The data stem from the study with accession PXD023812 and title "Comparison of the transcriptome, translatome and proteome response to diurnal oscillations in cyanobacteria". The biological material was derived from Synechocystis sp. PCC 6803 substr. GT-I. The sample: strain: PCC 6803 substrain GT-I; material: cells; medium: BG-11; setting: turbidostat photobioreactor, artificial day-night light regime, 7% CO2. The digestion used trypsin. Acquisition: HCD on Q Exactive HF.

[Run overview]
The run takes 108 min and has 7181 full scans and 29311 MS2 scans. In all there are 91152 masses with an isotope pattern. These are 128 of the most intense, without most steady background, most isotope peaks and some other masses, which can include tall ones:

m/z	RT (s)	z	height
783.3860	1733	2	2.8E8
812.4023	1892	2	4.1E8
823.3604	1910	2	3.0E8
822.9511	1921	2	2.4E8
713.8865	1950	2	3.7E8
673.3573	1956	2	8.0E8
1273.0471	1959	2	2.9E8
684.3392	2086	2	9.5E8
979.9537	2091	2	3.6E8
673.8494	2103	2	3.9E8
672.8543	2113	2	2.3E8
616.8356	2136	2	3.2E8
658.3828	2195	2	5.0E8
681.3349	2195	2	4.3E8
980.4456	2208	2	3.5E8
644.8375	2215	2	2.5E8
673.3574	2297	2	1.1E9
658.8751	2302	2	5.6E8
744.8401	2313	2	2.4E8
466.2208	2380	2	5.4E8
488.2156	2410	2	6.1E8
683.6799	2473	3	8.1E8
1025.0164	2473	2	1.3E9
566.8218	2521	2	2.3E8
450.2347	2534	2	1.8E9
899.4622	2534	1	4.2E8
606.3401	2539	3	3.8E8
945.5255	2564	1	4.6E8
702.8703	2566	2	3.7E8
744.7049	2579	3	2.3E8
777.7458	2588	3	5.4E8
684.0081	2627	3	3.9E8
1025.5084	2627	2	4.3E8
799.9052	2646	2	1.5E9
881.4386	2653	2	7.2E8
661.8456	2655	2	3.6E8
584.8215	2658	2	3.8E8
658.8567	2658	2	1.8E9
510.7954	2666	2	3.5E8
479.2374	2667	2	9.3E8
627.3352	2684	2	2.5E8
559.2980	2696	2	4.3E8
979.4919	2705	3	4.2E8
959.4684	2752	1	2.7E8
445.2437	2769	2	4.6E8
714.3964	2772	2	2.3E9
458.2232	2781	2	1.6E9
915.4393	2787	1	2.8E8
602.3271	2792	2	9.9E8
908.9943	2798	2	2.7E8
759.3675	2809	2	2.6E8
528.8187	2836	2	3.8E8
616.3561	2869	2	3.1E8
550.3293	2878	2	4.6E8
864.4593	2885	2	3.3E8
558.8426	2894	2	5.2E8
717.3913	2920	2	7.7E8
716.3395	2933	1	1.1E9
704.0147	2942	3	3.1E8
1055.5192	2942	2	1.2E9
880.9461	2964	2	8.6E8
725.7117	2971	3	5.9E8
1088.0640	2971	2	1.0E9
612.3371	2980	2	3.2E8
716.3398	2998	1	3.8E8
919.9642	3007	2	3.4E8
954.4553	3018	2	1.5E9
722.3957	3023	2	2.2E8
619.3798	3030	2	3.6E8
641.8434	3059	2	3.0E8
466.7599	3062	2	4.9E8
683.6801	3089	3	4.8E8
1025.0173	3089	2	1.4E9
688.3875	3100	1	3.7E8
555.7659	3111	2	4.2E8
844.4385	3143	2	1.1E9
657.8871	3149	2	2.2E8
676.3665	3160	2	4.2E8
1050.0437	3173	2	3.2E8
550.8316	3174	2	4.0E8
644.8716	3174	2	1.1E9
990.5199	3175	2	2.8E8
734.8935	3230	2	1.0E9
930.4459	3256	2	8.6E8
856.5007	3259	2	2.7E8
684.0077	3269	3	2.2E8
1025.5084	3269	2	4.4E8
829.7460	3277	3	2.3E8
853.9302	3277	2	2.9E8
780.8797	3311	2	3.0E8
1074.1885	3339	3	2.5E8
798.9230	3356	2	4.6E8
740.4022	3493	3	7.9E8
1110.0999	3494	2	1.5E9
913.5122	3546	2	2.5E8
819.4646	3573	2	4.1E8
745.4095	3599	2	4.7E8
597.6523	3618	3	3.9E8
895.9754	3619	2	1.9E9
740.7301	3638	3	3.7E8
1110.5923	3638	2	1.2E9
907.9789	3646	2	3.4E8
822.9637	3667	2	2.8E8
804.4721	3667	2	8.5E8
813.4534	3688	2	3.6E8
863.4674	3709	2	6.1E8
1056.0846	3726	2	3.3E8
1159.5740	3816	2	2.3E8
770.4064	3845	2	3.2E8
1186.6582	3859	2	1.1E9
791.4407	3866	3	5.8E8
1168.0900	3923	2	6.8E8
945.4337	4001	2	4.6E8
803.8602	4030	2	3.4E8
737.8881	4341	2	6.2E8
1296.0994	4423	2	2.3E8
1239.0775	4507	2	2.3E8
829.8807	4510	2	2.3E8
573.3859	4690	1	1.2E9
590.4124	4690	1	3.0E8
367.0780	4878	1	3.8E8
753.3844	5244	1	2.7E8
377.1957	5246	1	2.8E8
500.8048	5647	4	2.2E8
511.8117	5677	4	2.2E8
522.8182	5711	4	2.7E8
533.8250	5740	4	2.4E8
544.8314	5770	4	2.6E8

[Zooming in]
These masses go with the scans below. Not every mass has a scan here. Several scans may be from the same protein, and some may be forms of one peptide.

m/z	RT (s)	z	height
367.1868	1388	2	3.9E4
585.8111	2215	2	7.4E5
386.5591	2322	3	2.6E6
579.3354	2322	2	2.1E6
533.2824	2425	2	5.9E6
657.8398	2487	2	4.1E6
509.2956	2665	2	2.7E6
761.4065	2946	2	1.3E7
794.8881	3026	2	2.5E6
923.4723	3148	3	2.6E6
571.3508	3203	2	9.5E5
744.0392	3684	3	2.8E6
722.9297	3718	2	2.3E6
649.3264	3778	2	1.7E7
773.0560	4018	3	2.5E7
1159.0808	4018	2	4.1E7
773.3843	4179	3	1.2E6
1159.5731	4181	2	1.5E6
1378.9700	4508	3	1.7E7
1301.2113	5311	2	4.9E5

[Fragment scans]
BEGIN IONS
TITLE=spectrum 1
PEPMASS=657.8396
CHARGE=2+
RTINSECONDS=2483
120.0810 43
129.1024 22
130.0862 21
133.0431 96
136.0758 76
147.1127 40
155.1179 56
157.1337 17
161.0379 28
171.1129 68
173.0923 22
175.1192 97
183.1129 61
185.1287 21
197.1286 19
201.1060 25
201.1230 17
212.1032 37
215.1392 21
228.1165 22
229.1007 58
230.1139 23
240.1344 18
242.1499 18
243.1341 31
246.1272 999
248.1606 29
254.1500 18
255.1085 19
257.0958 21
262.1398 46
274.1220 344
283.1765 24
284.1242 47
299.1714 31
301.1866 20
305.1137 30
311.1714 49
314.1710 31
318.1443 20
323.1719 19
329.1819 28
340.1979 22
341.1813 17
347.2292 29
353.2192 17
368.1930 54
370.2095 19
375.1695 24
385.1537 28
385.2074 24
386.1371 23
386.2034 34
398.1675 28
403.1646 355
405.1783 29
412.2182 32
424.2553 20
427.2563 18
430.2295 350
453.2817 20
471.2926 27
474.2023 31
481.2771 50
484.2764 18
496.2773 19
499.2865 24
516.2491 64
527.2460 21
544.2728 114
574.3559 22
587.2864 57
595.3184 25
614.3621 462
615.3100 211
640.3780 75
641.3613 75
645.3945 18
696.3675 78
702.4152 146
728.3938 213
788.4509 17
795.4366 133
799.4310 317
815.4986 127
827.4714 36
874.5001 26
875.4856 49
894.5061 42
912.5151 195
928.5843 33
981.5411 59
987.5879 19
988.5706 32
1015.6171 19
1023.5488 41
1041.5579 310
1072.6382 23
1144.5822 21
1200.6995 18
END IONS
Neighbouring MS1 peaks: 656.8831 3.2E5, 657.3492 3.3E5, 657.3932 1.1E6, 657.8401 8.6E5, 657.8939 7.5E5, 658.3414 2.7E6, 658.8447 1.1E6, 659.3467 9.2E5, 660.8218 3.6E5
Explained peaks: 147.1127 = y1 | 262.1398 = y2 | 430.2295 = y4 | 544.2728 = y5 | 615.3100 = y6 | 728.3938 = y7 | 799.4310 = y8 | 912.5151 = y9 | 1041.5579 = y10 | 274.1220 = b2 | 403.1646 = b3 | 516.2491 = b4 | 587.2864 = b5 | 129.1024 = y1-18 | 130.0862 = y1-17 | 412.2182 = y4-18 | 527.2460 = y5-17 | 894.5061 = y9-18 | 1023.5488 = y10-18 | 385.1537 = b3-18 | 133.0431 = a1 | 246.1272 = a2 | 375.1695 = a3 | 157.1337 = LA-28 internal | 185.1287 = LA internal | 212.1032 = NP internal | 215.1392 = IE-28 internal | 243.1341 = IE internal | 284.1242 = PAD internal | 299.1714 = IAN internal | 314.1710 = ELA internal | 370.2095 = AIAN internal | 398.1675 = NPAD internal | 427.2563 = IELA internal
ID: C[Carbamidomethyl]IELAIANPADK (prob. 99%)
Protein: Sulfolipid biosynthesis protein SqdB (sqdB, P73128)

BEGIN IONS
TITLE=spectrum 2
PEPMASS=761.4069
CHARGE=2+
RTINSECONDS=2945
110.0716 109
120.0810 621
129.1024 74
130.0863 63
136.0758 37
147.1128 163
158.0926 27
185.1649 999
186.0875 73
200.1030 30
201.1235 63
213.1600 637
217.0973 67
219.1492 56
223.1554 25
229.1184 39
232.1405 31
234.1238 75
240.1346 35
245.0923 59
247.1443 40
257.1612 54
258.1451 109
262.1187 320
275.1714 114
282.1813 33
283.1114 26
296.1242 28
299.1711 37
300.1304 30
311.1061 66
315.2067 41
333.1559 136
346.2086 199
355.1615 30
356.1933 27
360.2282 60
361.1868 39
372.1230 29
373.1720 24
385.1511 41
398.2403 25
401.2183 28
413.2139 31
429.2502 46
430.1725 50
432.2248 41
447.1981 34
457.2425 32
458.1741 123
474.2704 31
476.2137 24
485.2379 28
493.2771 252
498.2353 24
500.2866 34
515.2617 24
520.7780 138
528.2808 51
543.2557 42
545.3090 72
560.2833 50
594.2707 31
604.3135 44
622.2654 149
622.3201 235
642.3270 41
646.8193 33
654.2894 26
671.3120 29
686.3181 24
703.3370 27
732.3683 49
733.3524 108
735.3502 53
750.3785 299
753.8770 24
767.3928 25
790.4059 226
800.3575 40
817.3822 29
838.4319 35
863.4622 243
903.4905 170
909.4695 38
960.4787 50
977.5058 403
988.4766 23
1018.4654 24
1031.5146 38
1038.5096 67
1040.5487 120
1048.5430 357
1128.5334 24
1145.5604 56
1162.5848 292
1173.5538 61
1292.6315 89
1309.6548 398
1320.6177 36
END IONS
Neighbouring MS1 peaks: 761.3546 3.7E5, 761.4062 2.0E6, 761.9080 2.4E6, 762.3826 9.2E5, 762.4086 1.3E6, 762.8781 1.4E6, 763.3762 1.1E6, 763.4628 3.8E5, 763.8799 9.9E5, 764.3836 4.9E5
Explained peaks: 147.1128 = y1 | 275.1714 = y2 | 346.2086 = y3 | 493.2771 = y4 | 622.3201 = y5 | 750.3785 = y6 | 863.4622 = y7 | 977.5058 = y8 | 1048.5430 = y9 | 1162.5848 = y10 | 1309.6548 = y11 | 213.1600 = b2 | 360.2282 = b3 | 474.2704 = b4 | 545.3090 = b5 | 129.1024 = y1-18 | 130.0863 = y1-17 | 257.1612 = y2-18 | 258.1451 = y2-17 | 604.3135 = y5-18 | 732.3683 = y6-18 | 733.3524 = y6-17 | 960.4787 = y8-17 | 1031.5146 = y9-17 | 1145.5604 = y10-17 | 1292.6315 = y11-17 | 646.8193 = y11-17(2+) | 457.2425 = b4-17 | 528.2808 = b5-17 | 642.3270 = b6-17 | 185.1649 = a2 | 158.0926 = NA-28 internal | 186.0875 = NA internal | 200.1030 = AQ internal | 219.1492 = VF-28 internal | 234.1238 = FN-28 internal | 247.1443 = VF internal | 262.1187 = FN internal | 299.1711 = ANL internal | 300.1304 = NAN internal | 333.1559 = FNA internal | 356.1933 = NLQ internal | 361.1868 = VFN internal | 413.2139 = NANL internal | 432.2248 = VFNA internal | 447.1981 = FNAN internal | 476.2137 = QEFA internal | 485.2379 = NLQE internal | 120.0810 = immonium F
ID: LVFNANLQEFAQK (prob. 99%)
Protein: Slr0326 protein (slr0326, Q55533)
Looks chimeric with: DLGSIEAAYQTVEK, charge 2, m/z 762.38; its peaks: 229.1184 = b2 | 373.1720 = b4 | 767.3928 = y6 | 838.4319 = y7 | 909.4695 = y8 | 1038.5096 = y9

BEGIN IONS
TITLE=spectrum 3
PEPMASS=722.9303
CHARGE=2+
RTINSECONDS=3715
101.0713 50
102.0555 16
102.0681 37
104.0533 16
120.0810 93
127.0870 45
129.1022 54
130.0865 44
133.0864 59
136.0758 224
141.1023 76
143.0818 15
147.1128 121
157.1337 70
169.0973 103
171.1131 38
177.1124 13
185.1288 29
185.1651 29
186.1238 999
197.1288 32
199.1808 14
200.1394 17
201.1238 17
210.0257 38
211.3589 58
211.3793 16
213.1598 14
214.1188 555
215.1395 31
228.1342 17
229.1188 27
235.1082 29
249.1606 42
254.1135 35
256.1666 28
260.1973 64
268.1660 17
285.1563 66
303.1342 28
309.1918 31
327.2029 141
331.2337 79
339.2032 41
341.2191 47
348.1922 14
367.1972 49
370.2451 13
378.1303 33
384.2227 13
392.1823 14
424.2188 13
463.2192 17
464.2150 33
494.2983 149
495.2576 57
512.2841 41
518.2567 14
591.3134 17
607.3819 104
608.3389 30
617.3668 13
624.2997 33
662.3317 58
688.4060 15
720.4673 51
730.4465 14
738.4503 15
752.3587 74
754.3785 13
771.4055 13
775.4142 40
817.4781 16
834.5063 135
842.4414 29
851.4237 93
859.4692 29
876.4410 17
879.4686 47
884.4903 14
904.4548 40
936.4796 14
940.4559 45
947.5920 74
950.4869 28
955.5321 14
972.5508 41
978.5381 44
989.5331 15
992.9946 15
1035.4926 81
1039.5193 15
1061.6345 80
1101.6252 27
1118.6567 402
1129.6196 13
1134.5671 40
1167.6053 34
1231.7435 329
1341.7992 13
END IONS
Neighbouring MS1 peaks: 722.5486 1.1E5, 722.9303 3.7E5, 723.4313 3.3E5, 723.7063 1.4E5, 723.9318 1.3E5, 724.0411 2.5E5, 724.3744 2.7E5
Explained peaks: 147.1128 = y1 | 260.1973 = y2 | 331.2337 = y3 | 494.2983 = y4 | 607.3819 = y5 | 720.4673 = y6 | 834.5063 = y7 | 947.5920 = y8 | 1061.6345 = y9 | 1118.6567 = y10 | 1231.7435 = y11 | 214.1188 = b2 | 327.2029 = b3 | 384.2227 = b4 | 129.1022 = y1-18 | 130.0865 = y1-17 | 817.4781 = y7-17 | 1101.6252 = y10-17 | 309.1918 = b3-18 | 367.1972 = b4-17 | 186.1238 = a2 | 157.1337 = AL-28 internal | 171.1131 = LG internal | 185.1288 = AL internal | 185.1651 = VL-28 internal | 200.1394 = NL-28 internal | 213.1598 = VL internal | 228.1342 = NL internal | 235.1082 = YA internal | 285.1563 = LGN internal | 341.2191 = LNL internal | 348.1922 = LYA internal | 136.0758 = immonium Y
ID: NVLGNLNLLYALK (prob. 99%)
Protein: Sulfolipid biosynthesis protein SqdB (sqdB, P73128)

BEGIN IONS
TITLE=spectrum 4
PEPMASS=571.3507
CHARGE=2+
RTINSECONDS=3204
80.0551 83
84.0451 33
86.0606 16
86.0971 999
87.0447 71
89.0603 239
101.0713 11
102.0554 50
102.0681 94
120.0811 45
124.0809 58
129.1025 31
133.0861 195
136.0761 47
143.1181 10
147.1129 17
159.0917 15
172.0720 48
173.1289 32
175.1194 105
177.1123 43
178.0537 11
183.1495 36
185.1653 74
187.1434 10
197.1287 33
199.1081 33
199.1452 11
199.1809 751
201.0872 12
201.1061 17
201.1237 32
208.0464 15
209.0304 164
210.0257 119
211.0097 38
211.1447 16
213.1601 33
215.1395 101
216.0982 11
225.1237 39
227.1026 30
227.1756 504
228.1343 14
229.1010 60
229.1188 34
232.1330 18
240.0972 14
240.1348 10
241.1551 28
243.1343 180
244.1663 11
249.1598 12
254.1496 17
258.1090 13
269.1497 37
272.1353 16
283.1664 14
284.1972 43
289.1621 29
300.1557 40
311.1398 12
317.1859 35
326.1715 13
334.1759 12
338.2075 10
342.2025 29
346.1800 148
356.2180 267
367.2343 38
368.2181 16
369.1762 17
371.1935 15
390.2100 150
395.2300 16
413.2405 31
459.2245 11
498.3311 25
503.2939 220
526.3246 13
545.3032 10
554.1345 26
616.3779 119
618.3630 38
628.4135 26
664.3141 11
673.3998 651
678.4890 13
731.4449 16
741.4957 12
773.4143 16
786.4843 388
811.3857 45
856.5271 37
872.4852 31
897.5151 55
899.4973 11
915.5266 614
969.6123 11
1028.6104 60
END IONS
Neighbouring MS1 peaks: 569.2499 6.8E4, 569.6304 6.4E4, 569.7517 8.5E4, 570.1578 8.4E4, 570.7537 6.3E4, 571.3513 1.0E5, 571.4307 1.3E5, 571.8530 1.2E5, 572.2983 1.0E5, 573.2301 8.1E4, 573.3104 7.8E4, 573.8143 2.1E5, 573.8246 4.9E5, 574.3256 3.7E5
Explained peaks: 175.1194 = y1 | 289.1621 = y2 | 390.2100 = y3 | 503.2939 = y4 | 616.3779 = y5 | 673.3998 = y6 | 786.4843 = y7 | 915.5266 = y8 | 1028.6104 = y9 | 227.1756 = b2 | 356.2180 = b3 | 526.3246 = b5 | 272.1353 = y2-17 | 897.5151 = y8-18 | 338.2075 = b3-18 | 199.1809 = a2 | 498.3311 = a5 | 187.1434 = LT-28 internal | 197.1287 = LT-18 internal | 215.1395 = LT internal | 216.0982 = TN internal | 225.1237 = LE-18 internal | 243.1343 = LE internal | 284.1972 = LGL internal | 300.1557 = ELG internal | 413.2405 = LELG internal | 84.0451 = immonium E-18 | 86.0971 = immonium L/I | 102.0554 = immonium E
ID: LLELGLLTNR (prob. 99%)
Protein: histidine kinase (sll1334, P74537)

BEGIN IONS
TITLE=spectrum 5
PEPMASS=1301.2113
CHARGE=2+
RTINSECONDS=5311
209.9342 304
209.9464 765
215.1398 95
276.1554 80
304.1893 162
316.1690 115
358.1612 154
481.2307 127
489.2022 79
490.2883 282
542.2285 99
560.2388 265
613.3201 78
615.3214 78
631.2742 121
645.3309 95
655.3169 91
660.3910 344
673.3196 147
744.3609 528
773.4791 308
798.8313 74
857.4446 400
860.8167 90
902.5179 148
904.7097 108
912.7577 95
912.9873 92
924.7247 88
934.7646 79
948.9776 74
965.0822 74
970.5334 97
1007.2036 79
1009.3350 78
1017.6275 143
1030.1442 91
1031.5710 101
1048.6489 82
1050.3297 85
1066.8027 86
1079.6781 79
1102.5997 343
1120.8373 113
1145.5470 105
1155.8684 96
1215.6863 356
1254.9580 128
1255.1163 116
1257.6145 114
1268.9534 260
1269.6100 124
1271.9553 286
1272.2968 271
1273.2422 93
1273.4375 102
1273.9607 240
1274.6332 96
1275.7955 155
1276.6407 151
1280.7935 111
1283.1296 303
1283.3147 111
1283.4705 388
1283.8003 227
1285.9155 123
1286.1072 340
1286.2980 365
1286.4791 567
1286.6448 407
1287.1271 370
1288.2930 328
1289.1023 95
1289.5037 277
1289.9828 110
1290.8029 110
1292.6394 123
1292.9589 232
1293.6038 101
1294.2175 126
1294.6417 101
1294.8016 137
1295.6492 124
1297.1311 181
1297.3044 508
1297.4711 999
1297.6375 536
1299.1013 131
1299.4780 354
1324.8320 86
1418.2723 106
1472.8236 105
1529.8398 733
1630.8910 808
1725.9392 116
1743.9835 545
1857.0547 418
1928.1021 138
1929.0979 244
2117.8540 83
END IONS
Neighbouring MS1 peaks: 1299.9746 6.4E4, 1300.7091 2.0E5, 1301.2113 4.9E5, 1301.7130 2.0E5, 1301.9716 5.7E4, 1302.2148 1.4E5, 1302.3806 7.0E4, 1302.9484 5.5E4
Explained peaks: no assignments
ID: unidentified

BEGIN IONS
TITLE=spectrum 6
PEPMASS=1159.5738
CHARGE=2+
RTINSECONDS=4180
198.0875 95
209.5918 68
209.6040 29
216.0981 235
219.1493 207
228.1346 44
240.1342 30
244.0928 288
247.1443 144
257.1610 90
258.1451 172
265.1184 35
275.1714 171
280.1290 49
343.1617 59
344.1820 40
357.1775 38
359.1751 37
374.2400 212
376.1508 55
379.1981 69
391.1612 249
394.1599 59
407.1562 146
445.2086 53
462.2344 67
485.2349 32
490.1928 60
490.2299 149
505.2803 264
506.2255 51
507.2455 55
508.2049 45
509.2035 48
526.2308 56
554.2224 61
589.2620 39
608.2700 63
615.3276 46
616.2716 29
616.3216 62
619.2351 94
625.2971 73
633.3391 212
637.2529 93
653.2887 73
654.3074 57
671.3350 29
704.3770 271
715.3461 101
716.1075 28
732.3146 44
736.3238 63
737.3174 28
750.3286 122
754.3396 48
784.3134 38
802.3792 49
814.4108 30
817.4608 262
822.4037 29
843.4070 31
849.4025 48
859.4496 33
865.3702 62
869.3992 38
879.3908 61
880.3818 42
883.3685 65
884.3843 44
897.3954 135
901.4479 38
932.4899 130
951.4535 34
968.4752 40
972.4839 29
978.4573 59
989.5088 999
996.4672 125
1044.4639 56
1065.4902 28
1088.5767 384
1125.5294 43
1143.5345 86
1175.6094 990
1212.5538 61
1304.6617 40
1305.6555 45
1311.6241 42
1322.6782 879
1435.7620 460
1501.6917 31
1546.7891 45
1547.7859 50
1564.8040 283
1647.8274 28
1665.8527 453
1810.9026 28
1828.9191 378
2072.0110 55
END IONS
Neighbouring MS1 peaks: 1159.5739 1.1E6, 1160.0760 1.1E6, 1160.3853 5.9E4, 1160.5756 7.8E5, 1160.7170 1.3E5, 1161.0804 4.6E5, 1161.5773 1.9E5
Explained peaks: 275.1714 = y2 | 374.2400 = y3 | 505.2803 = y4 | 633.3391 = y5 | 704.3770 = y6 | 817.4608 = y7 | 932.4899 = y8 | 989.5088 = y9 | 1088.5767 = y10 | 1175.6094 = y11 | 1322.6782 = y12 | 1435.7620 = y13 | 1564.8040 = y14 | 1665.8527 = y15 | 1828.9191 = y16 | 2072.0110 = y18 | 247.1443 = b2 | 490.2299 = b4 | 653.2887 = b5 | 754.3396 = b6 | 996.4672 = b8 | 1143.5345 = b9 | 1501.6917 = b13 | 257.1610 = y2-18 | 258.1451 = y2-17 | 972.4839 = y9-17 | 1304.6617 = y12-18 | 1305.6555 = y12-17 | 1546.7891 = y14-18 | 1547.7859 = y14-17 | 1647.8274 = y15-18 | 1810.9026 = y16-18 | 736.3238 = b6-18 | 737.3174 = b6-17 | 865.3702 = b7-18 | 978.4573 = b8-18 | 1125.5294 = b9-18 | 1212.5538 = b10-18 | 1311.6241 = b11-18 | 219.1493 = a2 | 462.2344 = a4 | 625.2971 = a5 | 968.4752 = a8 | 216.0981 = N[Deamidated]Q-28 internal | 228.1346 = VQ internal | 244.0928 = N[Deamidated]Q internal | 265.1184 = YT internal | 344.1820 = TEL internal | 357.1775 = GDLA internal | 359.1751 = QMV internal | 376.1508 = YTE-18 internal | 391.1612 = FN[Deamidated]Q internal | 394.1599 = YTE internal | 407.1562 = N[Deamidated]QY internal | 507.2455 = YTEL internal | 508.2049 = N[Deamidated]QYT internal | 554.2224 = FN[Deamidated]QY internal
ID: VFN[Deamidated]QYTELFSVGDLAQMVQK (prob. 95%) or VFNQ[Deamidated]YTELFSVGDLAQMVQK (prob. 5%)
Protein: Sulfolipid biosynthesis protein SqdB (sqdB, P73128)

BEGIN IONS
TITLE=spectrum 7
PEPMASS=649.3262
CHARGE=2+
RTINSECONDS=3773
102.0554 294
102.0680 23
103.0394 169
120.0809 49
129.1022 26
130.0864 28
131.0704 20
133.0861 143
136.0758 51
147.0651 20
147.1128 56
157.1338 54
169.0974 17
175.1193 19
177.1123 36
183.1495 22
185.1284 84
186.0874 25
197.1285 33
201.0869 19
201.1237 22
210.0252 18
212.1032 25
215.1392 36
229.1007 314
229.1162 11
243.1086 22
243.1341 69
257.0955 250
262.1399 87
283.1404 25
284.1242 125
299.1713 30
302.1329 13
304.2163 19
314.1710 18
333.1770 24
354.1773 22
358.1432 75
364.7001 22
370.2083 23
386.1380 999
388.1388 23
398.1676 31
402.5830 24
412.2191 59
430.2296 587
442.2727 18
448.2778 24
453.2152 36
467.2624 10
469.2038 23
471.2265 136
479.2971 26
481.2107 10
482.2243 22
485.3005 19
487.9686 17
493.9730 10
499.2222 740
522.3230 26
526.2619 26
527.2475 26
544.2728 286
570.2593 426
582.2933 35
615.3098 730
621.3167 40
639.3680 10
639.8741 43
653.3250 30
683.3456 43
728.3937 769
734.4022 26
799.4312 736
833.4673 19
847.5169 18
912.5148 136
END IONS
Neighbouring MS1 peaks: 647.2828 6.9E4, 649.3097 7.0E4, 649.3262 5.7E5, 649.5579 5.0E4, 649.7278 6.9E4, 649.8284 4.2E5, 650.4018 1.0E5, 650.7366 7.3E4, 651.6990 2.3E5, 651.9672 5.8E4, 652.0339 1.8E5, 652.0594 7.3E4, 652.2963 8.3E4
Against scan 1, the neutral mass is about 17.03 Da lighter. Recurring here: scan 1's y1, y2, y4, y5, y6, y7, y8 and y9. Moved by the same mass: scan 1's b2 to 257.0955, b3 to 386.1380, b4 to 499.2222, b5 to 570.2593.
Explained peaks: 147.1128 = y1 | 262.1399 = y2 | 333.1770 = y3 | 430.2296 = y4 | 544.2728 = y5 | 615.3098 = y6 | 728.3937 = y7 | 364.7001 = y7(2+) | 799.4312 = y8 | 912.5148 = y9 | 257.0955 = b2 | 386.1380 = b3 | 499.2222 = b4 | 570.2593 = b5 | 683.3456 = b6 | 129.1022 = y1-18 | 130.0864 = y1-17 | 412.2191 = y4-18 | 526.2619 = y5-18 | 527.2475 = y5-17 | 481.2107 = b4-18 | 229.1007 = a2 | 358.1432 = a3 | 471.2265 = a4 | 157.1338 = LA-28 internal | 169.0974 = PA internal | 185.1284 = LA internal | 186.0874 = AN internal | 212.1032 = NP internal | 215.1392 = IE-28 internal | 243.1341 = IE internal | 283.1404 = ANP internal | 284.1242 = PAD internal | 299.1713 = IAN internal | 314.1710 = ELA internal | 354.1773 = ANPA internal | 370.2083 = AIAN internal | 398.1676 = NPAD internal | 102.0554 = immonium E
ID: C[Pyro-carbamidomethyl]IELAIANPADK (prob. 75%)
Protein: Sulfolipid biosynthesis protein SqdB (sqdB, P73128), if the peptide is right

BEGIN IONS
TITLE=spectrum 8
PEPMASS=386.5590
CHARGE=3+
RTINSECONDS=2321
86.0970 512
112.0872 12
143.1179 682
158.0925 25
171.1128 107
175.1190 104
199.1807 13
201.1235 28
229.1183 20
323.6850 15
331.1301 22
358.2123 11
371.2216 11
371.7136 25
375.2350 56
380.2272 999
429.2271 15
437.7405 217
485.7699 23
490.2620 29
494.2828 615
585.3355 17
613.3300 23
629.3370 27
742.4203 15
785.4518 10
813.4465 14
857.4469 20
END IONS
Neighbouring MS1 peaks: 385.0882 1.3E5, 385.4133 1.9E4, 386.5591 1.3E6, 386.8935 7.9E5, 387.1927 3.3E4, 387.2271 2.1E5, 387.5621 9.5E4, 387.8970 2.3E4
Explained peaks: 175.1190 = y1 | 375.2350 = y3 | 490.2620 = y4 | 323.6850 = y5(2+) | 380.2272 = y6(2+) | 437.7405 = y7(2+) | 494.2828 = y8(2+) | 171.1128 = b2 | 158.0925 = y1-17 | 358.2123 = y3-17 | 629.3370 = y5-17 | 742.4203 = y6-17 | 371.2216 = y6-18(2+) | 371.7136 = y6-17(2+) | 857.4469 = y7-17 | 429.2271 = y7-17(2+) | 485.7699 = y8-17(2+) | 143.1179 = a2 | 201.1235 = TV internal | 229.1183 = LD internal | 86.0970 = immonium L/I | 112.0872 = immonium R-17
ID: GLLDIRDTVR (prob. 99%)
Protein: Sulfolipid biosynthesis protein SqdB (sqdB, P73128)

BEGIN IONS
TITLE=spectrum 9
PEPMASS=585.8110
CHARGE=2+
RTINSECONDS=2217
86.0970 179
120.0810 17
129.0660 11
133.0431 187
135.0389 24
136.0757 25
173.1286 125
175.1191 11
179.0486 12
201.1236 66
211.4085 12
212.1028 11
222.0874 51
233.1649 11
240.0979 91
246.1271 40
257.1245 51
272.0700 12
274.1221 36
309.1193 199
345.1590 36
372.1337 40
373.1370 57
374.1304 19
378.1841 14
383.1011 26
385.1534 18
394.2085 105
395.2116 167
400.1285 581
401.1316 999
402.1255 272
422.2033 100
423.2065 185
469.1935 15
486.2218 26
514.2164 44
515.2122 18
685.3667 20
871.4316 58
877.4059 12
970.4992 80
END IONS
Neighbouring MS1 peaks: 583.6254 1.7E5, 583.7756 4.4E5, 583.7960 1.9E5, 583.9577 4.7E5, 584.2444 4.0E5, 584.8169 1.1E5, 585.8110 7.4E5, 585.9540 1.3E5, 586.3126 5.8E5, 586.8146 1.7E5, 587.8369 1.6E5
Explained peaks: 175.1191 = y1 | 685.3667 = y5 | 871.4316 = y7 | 970.4992 = y8 | 201.1236 = b2 | 173.1286 = a2 | 86.0970 = immonium L/I | 136.0757 = immonium Y
ID: TVVGEYAIYR (prob. 90%)
Protein: Antiviral protein (ski2, P74686)

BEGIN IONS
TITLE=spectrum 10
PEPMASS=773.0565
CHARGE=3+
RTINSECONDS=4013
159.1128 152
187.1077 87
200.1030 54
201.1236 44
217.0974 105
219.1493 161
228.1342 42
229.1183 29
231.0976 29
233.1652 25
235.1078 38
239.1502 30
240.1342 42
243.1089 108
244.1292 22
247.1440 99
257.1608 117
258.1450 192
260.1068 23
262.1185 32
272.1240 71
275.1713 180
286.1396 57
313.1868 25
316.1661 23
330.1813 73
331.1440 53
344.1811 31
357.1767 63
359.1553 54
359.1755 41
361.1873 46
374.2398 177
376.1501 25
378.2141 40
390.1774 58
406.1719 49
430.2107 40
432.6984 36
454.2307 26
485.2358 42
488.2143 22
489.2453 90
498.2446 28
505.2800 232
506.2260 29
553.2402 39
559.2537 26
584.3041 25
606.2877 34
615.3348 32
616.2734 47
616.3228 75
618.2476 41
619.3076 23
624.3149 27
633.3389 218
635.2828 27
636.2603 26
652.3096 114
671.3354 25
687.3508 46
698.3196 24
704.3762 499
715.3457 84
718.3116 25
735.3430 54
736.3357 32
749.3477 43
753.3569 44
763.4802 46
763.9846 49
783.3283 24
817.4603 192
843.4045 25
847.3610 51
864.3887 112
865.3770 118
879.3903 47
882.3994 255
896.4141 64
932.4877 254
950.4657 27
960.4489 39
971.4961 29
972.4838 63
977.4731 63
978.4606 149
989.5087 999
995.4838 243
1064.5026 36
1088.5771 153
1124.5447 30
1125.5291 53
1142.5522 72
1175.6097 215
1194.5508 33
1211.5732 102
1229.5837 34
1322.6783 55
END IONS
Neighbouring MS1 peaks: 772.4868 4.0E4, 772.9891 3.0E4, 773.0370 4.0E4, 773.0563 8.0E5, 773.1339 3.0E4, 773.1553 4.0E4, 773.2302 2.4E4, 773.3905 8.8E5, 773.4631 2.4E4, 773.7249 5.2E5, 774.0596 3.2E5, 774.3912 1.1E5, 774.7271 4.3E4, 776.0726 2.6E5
Relative to scan 6, the neutral mass is about 0.99 Da lighter. Shared peaks include scan 6's y5, y6, y7, y8, y9, y10, y11 and y12. Moved by the same mass: scan 6's b4 to 489.2453, b5 to 652.3096, b6 to 753.3569, b8 to 995.4838, b9 to 1142.5522.
Explained peaks: 275.1713 = y2 | 374.2398 = y3 | 505.2800 = y4 | 633.3389 = y5 | 704.3762 = y6 | 817.4603 = y7 | 932.4877 = y8 | 989.5087 = y9 | 1088.5771 = y10 | 1175.6097 = y11 | 1322.6783 = y12 | 247.1440 = b2 | 361.1873 = b3 | 489.2453 = b4 | 652.3096 = b5 | 753.3569 = b6 | 882.3994 = b7 | 995.4838 = b8 | 1142.5522 = b9 | 1229.5837 = b10 | 257.1608 = y2-18 | 258.1450 = y2-17 | 687.3508 = y6-17 | 344.1811 = y6-17(2+) | 971.4961 = y9-18 | 972.4838 = y9-17 | 635.2828 = b5-17 | 735.3430 = b6-18 | 736.3357 = b6-17 | 864.3887 = b7-18 | 865.3770 = b7-17 | 977.4731 = b8-18 | 978.4606 = b8-17 | 1124.5447 = b9-18 | 1125.5291 = b9-17 | 1211.5732 = b10-18 | 219.1493 = a2 | 624.3149 = a5 | 159.1128 = SV-28 internal | 187.1077 = SV internal | 200.1030 = AQ internal | 201.1236 = DL-28 internal | 217.0974 = FS-18 internal | 228.1342 = VQ internal | 229.1183 = DL internal | 231.0976 = TE internal | 235.1078 = FS internal | 243.1089 = NQ internal | 244.1292 = SVG internal | 260.1068 = QM internal | 262.1185 = FN internal | 272.1240 = VGD internal | 286.1396 = GDL internal | 313.1868 = LAQ internal | 331.1440 = AQM internal | 357.1767 = GDLA internal | 359.1553 = SVGD internal | 359.1755 = QMV internal | 390.1774 = FNQ internal | 406.1719 = NQY internal | 430.2107 = AQMV internal | 553.2402 = FNQY internal
ID: VFNQYTELFSVGDLAQMVQK (prob. 99%)
Protein: Sulfolipid biosynthesis protein SqdB (sqdB, P73128)

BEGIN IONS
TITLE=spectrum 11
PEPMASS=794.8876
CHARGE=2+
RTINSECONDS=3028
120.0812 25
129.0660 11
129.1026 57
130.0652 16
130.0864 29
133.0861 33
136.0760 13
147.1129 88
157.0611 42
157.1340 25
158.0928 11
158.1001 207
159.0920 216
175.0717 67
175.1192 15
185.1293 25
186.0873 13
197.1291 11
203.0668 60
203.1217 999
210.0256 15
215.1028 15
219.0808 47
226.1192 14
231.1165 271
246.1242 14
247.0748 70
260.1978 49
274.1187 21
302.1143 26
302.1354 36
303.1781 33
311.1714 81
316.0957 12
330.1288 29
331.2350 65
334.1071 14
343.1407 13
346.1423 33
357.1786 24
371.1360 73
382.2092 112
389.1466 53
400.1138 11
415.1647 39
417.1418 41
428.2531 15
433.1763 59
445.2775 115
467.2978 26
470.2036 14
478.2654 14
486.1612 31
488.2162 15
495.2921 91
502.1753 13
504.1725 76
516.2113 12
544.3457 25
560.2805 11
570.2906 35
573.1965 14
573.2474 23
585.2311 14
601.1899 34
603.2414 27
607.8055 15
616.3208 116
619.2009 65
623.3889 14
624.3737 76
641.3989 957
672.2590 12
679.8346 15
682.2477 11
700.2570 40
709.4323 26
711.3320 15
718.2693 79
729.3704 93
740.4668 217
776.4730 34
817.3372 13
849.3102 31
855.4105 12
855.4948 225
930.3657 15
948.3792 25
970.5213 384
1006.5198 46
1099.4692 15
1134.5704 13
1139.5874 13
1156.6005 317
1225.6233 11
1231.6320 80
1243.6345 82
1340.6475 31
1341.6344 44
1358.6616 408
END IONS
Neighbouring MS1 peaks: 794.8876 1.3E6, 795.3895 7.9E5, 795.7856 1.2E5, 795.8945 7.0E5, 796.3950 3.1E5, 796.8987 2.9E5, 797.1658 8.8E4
Explained peaks: 147.1129 = y1 | 260.1978 = y2 | 331.2350 = y3 | 445.2775 = y4 | 544.3457 = y5 | 641.3989 = y6 | 740.4668 = y7 | 855.4948 = y8 | 428.2531 = y8(2+) | 970.5213 = y9 | 1156.6005 = y10 | 1243.6345 = y11 | 1358.6616 = y12 | 679.8346 = y12(2+) | 729.3704 = y13(2+) | 231.1165 = b2 | 346.1423 = b3 | 433.1763 = b4 | 849.3102 = b7 | 948.3792 = b8 | 129.1026 = y1-18 | 130.0864 = y1-17 | 624.3737 = y6-17 | 570.2906 = y10-17(2+) | 1225.6233 = y11-18 | 1340.6475 = y12-18 | 1341.6344 = y12-17 | 415.1647 = b4-18 | 930.3657 = b8-18 | 203.1217 = a2 | 157.1340 = AL-28 internal | 158.0928 = NA-28 internal | 175.0717 = N[Deamidated]S-28 internal | 185.1293 = AL internal | 186.0873 = NA internal | 197.1291 = VP internal | 203.0668 = N[Deamidated]S internal | 215.1028 = VN[Deamidated] internal | 246.1242 = SW-28 internal | 274.1187 = SW internal | 302.1143 = WD internal | 302.1354 = VN[Deamidated]S internal | 311.1714 = PVN internal | 330.1288 = DDV internal | 371.1360 = N[Deamidated]SW-18 internal | 382.2092 = PVNA internal | 389.1466 = N[Deamidated]SW internal | 417.1418 = WDD internal | 488.2162 = VN[Deamidated]SW internal | 495.2921 = PVNAL internal | 504.1725 = N[Deamidated]SWD internal | 516.2113 = WDDV internal | 159.0920 = immonium W
ID: MVN[Deamidated]SWDDVPVNALK (prob. 99%)
Protein: Ssl2717 protein (ssl2717, P74146)

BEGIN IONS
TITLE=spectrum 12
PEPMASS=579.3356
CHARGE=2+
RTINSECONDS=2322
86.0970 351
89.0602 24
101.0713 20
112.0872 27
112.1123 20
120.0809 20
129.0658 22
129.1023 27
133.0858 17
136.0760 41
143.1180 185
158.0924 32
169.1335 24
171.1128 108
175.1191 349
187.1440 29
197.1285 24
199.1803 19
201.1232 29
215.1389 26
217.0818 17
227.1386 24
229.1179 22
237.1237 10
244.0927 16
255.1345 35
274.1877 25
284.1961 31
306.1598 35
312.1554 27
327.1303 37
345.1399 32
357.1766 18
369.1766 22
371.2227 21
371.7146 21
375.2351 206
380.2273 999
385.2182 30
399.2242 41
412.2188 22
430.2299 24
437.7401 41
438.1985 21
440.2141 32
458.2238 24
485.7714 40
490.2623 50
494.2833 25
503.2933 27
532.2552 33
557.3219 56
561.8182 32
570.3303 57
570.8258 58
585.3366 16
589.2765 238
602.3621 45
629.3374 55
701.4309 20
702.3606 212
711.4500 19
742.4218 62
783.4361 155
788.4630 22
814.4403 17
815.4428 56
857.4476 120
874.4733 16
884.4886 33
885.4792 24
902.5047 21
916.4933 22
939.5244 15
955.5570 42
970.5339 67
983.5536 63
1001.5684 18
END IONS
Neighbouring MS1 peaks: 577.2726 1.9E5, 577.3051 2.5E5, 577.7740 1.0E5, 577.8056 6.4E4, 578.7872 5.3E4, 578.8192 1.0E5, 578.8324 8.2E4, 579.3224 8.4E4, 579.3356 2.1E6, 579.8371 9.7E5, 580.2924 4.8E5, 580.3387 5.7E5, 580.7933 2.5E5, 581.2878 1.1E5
The same neutral mass as scan 8, at another charge and at about the same time. Shared peaks include scan 8's b2, y1, y3, y4, y6(2+), y7(2+) and y8(2+).
Explained peaks: 175.1191 = y1 | 274.1877 = y2 | 375.2351 = y3 | 490.2623 = y4 | 380.2273 = y6(2+) | 874.4733 = y7 | 437.7401 = y7(2+) | 494.2833 = y8(2+) | 171.1128 = b2 | 284.1961 = b3 | 399.2242 = b4 | 783.4361 = b7 | 884.4886 = b8 | 983.5536 = b9 | 158.0924 = y1-17 | 629.3374 = y5-17 | 742.4218 = y6-17 | 371.2227 = y6-18(2+) | 371.7146 = y6-17(2+) | 857.4476 = y7-17 | 970.5339 = y8-17 | 485.7714 = y8-17(2+) | 143.1180 = a2 | 955.5570 = a9 | 570.3303 = prec-18(2+) | 570.8258 = prec-17(2+) | 201.1232 = TV internal | 217.0818 = DT internal | 229.1179 = LD internal | 385.2182 = DIR internal | 86.0970 = immonium L/I | 112.0872 = immonium R-17
ID: GLLDIRDTVR (prob. 99%)
Protein: Sulfolipid biosynthesis protein SqdB (sqdB, P73128)

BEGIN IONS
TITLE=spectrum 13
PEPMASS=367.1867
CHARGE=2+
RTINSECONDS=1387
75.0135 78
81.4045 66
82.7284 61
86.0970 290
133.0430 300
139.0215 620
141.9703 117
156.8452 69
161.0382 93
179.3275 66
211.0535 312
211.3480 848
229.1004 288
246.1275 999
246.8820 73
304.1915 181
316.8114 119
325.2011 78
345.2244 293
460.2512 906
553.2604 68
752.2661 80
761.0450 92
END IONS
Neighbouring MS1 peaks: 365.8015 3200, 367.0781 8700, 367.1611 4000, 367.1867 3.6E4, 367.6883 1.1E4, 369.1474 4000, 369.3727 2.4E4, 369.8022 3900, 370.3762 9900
Explained peaks: no assignments
ID: not identified

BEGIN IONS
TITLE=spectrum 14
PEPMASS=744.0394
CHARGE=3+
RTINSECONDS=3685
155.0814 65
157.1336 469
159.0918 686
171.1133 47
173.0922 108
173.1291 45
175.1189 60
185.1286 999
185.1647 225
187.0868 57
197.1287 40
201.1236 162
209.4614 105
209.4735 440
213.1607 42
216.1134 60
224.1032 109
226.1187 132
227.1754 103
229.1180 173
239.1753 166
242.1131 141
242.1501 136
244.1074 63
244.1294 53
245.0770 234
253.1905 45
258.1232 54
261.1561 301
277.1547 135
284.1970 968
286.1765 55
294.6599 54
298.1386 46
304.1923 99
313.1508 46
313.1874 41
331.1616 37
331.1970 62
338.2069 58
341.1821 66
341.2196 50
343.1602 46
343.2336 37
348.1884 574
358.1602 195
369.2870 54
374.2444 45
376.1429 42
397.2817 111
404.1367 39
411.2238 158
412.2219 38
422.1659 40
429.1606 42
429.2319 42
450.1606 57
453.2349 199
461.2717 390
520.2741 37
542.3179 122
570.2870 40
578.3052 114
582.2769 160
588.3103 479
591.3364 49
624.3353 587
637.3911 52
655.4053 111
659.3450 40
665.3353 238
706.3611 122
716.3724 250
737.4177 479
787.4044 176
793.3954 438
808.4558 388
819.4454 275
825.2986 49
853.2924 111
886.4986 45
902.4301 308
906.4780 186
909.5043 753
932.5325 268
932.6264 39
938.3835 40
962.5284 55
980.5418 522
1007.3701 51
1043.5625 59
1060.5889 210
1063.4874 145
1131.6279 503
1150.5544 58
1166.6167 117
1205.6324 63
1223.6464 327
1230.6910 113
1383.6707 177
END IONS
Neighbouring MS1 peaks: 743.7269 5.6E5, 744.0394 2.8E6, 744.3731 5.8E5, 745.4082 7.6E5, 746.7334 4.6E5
Explained peaks: 261.1561 = y2 | 348.1884 = y3 | 461.2717 = y4 | 624.3353 = y5 | 737.4177 = y6 | 808.4558 = y7 | 909.5043 = y8 | 980.5418 = y9 | 1166.6167 = y10 | 1223.6464 = y11 | 1383.6707 = y12 | 185.1286 = b2 | 284.1970 = b3 | 397.2817 = b4 | 1063.4874 = b11 | 244.1294 = y2-17 | 331.1616 = y3-17 | 962.5284 = y9-18 | 1205.6324 = y11-18 | 157.1336 = a2 | 369.2870 = a4 | 155.0814 = AT-18 internal | 171.1133 = IG internal | 173.0922 = AT internal | 173.1291 = LS-28 internal | 185.1647 = LV-28 internal | 201.1236 = LS internal | 213.1607 = LV internal | 216.1134 = GW-28 internal | 244.1074 = GW internal | 258.1232 = WA internal | 277.1547 = LY internal | 286.1765 = TAL internal | 343.1602 = IGGD internal | 404.1367 = C[Carbamidomethyl]GW internal | 159.0918 = immonium W
ID: ALVIGGDGYC[Carbamidomethyl]GWATALYLSNK as its M+1 isotope (prob. 99%)
Protein: Sulfolipid biosynthesis protein SqdB (sqdB, P73128)

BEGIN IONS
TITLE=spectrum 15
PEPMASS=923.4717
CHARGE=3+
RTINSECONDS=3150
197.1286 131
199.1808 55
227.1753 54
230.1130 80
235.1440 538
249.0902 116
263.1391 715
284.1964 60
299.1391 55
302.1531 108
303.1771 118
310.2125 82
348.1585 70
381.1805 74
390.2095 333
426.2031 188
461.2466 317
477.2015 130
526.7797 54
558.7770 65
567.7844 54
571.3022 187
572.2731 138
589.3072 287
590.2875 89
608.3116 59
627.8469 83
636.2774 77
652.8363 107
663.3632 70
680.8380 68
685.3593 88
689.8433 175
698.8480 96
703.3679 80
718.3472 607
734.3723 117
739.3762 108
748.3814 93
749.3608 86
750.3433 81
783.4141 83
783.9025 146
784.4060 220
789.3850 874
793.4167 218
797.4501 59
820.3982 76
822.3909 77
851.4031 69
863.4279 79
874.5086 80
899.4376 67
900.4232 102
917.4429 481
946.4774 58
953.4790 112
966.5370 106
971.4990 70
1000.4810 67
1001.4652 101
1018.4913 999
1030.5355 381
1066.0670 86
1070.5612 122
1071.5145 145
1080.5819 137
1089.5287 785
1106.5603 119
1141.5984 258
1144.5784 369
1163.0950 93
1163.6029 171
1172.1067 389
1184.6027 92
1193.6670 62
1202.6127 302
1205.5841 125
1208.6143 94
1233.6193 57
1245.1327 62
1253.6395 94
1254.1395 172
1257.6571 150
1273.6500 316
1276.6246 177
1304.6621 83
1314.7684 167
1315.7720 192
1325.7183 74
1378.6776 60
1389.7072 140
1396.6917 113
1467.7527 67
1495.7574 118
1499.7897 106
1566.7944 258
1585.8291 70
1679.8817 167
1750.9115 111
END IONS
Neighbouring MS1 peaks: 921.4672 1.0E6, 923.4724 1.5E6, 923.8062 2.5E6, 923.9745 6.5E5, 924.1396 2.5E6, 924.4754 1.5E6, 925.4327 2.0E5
Explained peaks: 303.1771 = y2 | 390.2095 = y3 | 461.2466 = y4 | 589.3072 = y5 | 718.3472 = y6 | 789.3850 = y7 | 917.4429 = y8 | 1018.4913 = y9 | 1089.5287 = y10 | 1202.6127 = y11 | 1273.6500 = y12 | 1066.0670 = y20(2+) | 1172.1067 = y22(2+) | 1253.6395 = y23(2+) | 263.1391 = b2 | 426.2031 = b3 | 851.4031 = b7 | 1208.6143 = b10 | 1396.6917 = b12 | 698.8480 = b12(2+) | 1495.7574 = b13 | 748.3814 = b13(2+) | 1566.7944 = b14 | 783.9025 = b14(2+) | 1679.8817 = b15 | 1750.9115 = b16 | 1233.6193 = b23(2+) | 572.2731 = y5-17 | 899.4376 = y8-18 | 900.4232 = y8-17 | 1000.4810 = y9-18 | 1001.4652 = y9-17 | 1071.5145 = y10-18 | 1184.6027 = y11-18 | 1163.0950 = y22-18(2+) | 1163.6029 = y22-17(2+) | 1245.1327 = y23-17(2+) | 1378.6776 = b12-18 | 689.8433 = b12-18(2+) | 739.3762 = b13-18(2+) | 235.1440 = a2 | 230.1130 = TQ internal | 284.1964 = VAL internal | 784.4060 = b14(2+) M+1 | 1254.1395 = y23(2+) M+1
ID: VYYPDGRPFLSTVALATQAEQASQR (prob. 99%)
Protein: Sll0995 protein (sll0995, P73130)
Looks chimeric with: M[Oxidation]TVELINPIAIEQGM[Oxidation]R, charge 2, m/z 923.97; its peaks: 249.0902 = b2 | 348.1585 = b3 | 477.2015 = b4 | 590.2875 = b5 | 636.2774 = y5 | 703.3679 = b6 | 749.3608 = y6 | 820.3982 = y7 | 1030.5355 = y9 | 1144.5784 = y10 | 1257.6571 = y11 | 1499.7897 = y13

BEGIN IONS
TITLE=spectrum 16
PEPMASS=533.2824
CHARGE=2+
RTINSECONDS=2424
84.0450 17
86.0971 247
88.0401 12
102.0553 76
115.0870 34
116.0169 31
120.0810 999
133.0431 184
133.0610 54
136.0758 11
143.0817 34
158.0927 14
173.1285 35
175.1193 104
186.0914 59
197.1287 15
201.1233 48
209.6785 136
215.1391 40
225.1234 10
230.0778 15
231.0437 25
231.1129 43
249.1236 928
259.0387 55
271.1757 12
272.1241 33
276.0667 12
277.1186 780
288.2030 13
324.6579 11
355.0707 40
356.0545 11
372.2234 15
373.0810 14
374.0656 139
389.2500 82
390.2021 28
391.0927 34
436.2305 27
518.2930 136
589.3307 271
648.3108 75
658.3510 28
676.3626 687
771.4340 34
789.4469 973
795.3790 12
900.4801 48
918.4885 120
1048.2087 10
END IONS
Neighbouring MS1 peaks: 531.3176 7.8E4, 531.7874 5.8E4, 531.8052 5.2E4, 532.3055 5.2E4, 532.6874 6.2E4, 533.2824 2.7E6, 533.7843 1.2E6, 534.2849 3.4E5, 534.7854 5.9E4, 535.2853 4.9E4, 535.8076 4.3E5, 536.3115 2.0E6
Explained peaks: 175.1193 = y1 | 288.2030 = y2 | 389.2500 = y3 | 518.2930 = y4 | 589.3307 = y5 | 676.3626 = y6 | 789.4469 = y7 | 918.4885 = y8 | 277.1186 = b2 | 390.2021 = b3 | 158.0927 = y1-17 | 271.1757 = y2-17 | 372.2234 = y3-17 | 658.3510 = y6-18 | 771.4340 = y7-18 | 900.4801 = y8-18 | 249.1236 = a2 | 173.1285 = LS-28 internal | 197.1287 = TL-18 internal | 201.1233 = LS internal | 215.1391 = TL internal | 84.0450 = immonium E-18 | 86.0971 = immonium L/I | 102.0553 = immonium E | 120.0810 = immonium F
ID: FELSAETLR (prob. 99%)
Protein: Sll0995 protein (sll0995, P73130)

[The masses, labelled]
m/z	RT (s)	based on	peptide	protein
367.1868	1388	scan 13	not assigned	-
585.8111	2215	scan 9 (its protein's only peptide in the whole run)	TVVGEYAIYR	ski2 (rests on one peptide)
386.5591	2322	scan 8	GLLDIRDTVR	sqdB
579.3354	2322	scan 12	GLLDIRDTVR	sqdB
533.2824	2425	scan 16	FELSAETLR	Sll0995 protein (P73130)
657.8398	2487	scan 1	C[Carbamidomethyl]IELAIANPADK	sqdB
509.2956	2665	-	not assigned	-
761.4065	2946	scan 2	LVFNANLQEFAQK	Slr0326 protein (Q55533)
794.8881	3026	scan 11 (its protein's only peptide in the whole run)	MVN[Deamidated]SWDDVPVNALK	Ssl2717 protein (P74146) (rests on one peptide)
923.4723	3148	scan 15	VYYPDGRPFLSTVALATQAEQASQR	Sll0995 protein (P73130)
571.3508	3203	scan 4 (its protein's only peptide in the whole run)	LLELGLLTNR	histidine kinase (P74537) (rests on one peptide)
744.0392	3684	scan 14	ALVIGGDGYC[Carbamidomethyl]GWATALYLSNK as its M+1 isotope	sqdB
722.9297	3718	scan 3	NVLGNLNLLYALK	sqdB
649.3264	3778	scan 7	C[Pyro-carbamidomethyl]IELAIANPADK (uncertain)	sqdB, if the peptide is right
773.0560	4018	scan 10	VFNQYTELFSVGDLAQMVQK	sqdB
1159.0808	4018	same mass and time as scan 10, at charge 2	VFNQYTELFSVGDLAQMVQK	sqdB
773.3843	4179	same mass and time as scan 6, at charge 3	VFN[Deamidated]QYTELFSVGDLAQMVQK (site uncertain)	sqdB
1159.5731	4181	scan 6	VFN[Deamidated]QYTELFSVGDLAQMVQK (site uncertain)	sqdB
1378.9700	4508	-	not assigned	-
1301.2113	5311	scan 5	not assigned	-

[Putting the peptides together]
- Scans 1, 3, 6, 8, 10, 12 and 14: 5 peptides of Sulfolipid biosynthesis protein SqdB (sqdB, P73128). These scans cover residues 3-23, 119-131, 263-284 and 289-308 of its 383 residues. Scan 7 may belong here too.
- Scans 15 and 16: 2 peptides of Sll0995 protein (sll0995, P73130). These scans cover residues 162-195 of its 231 residues.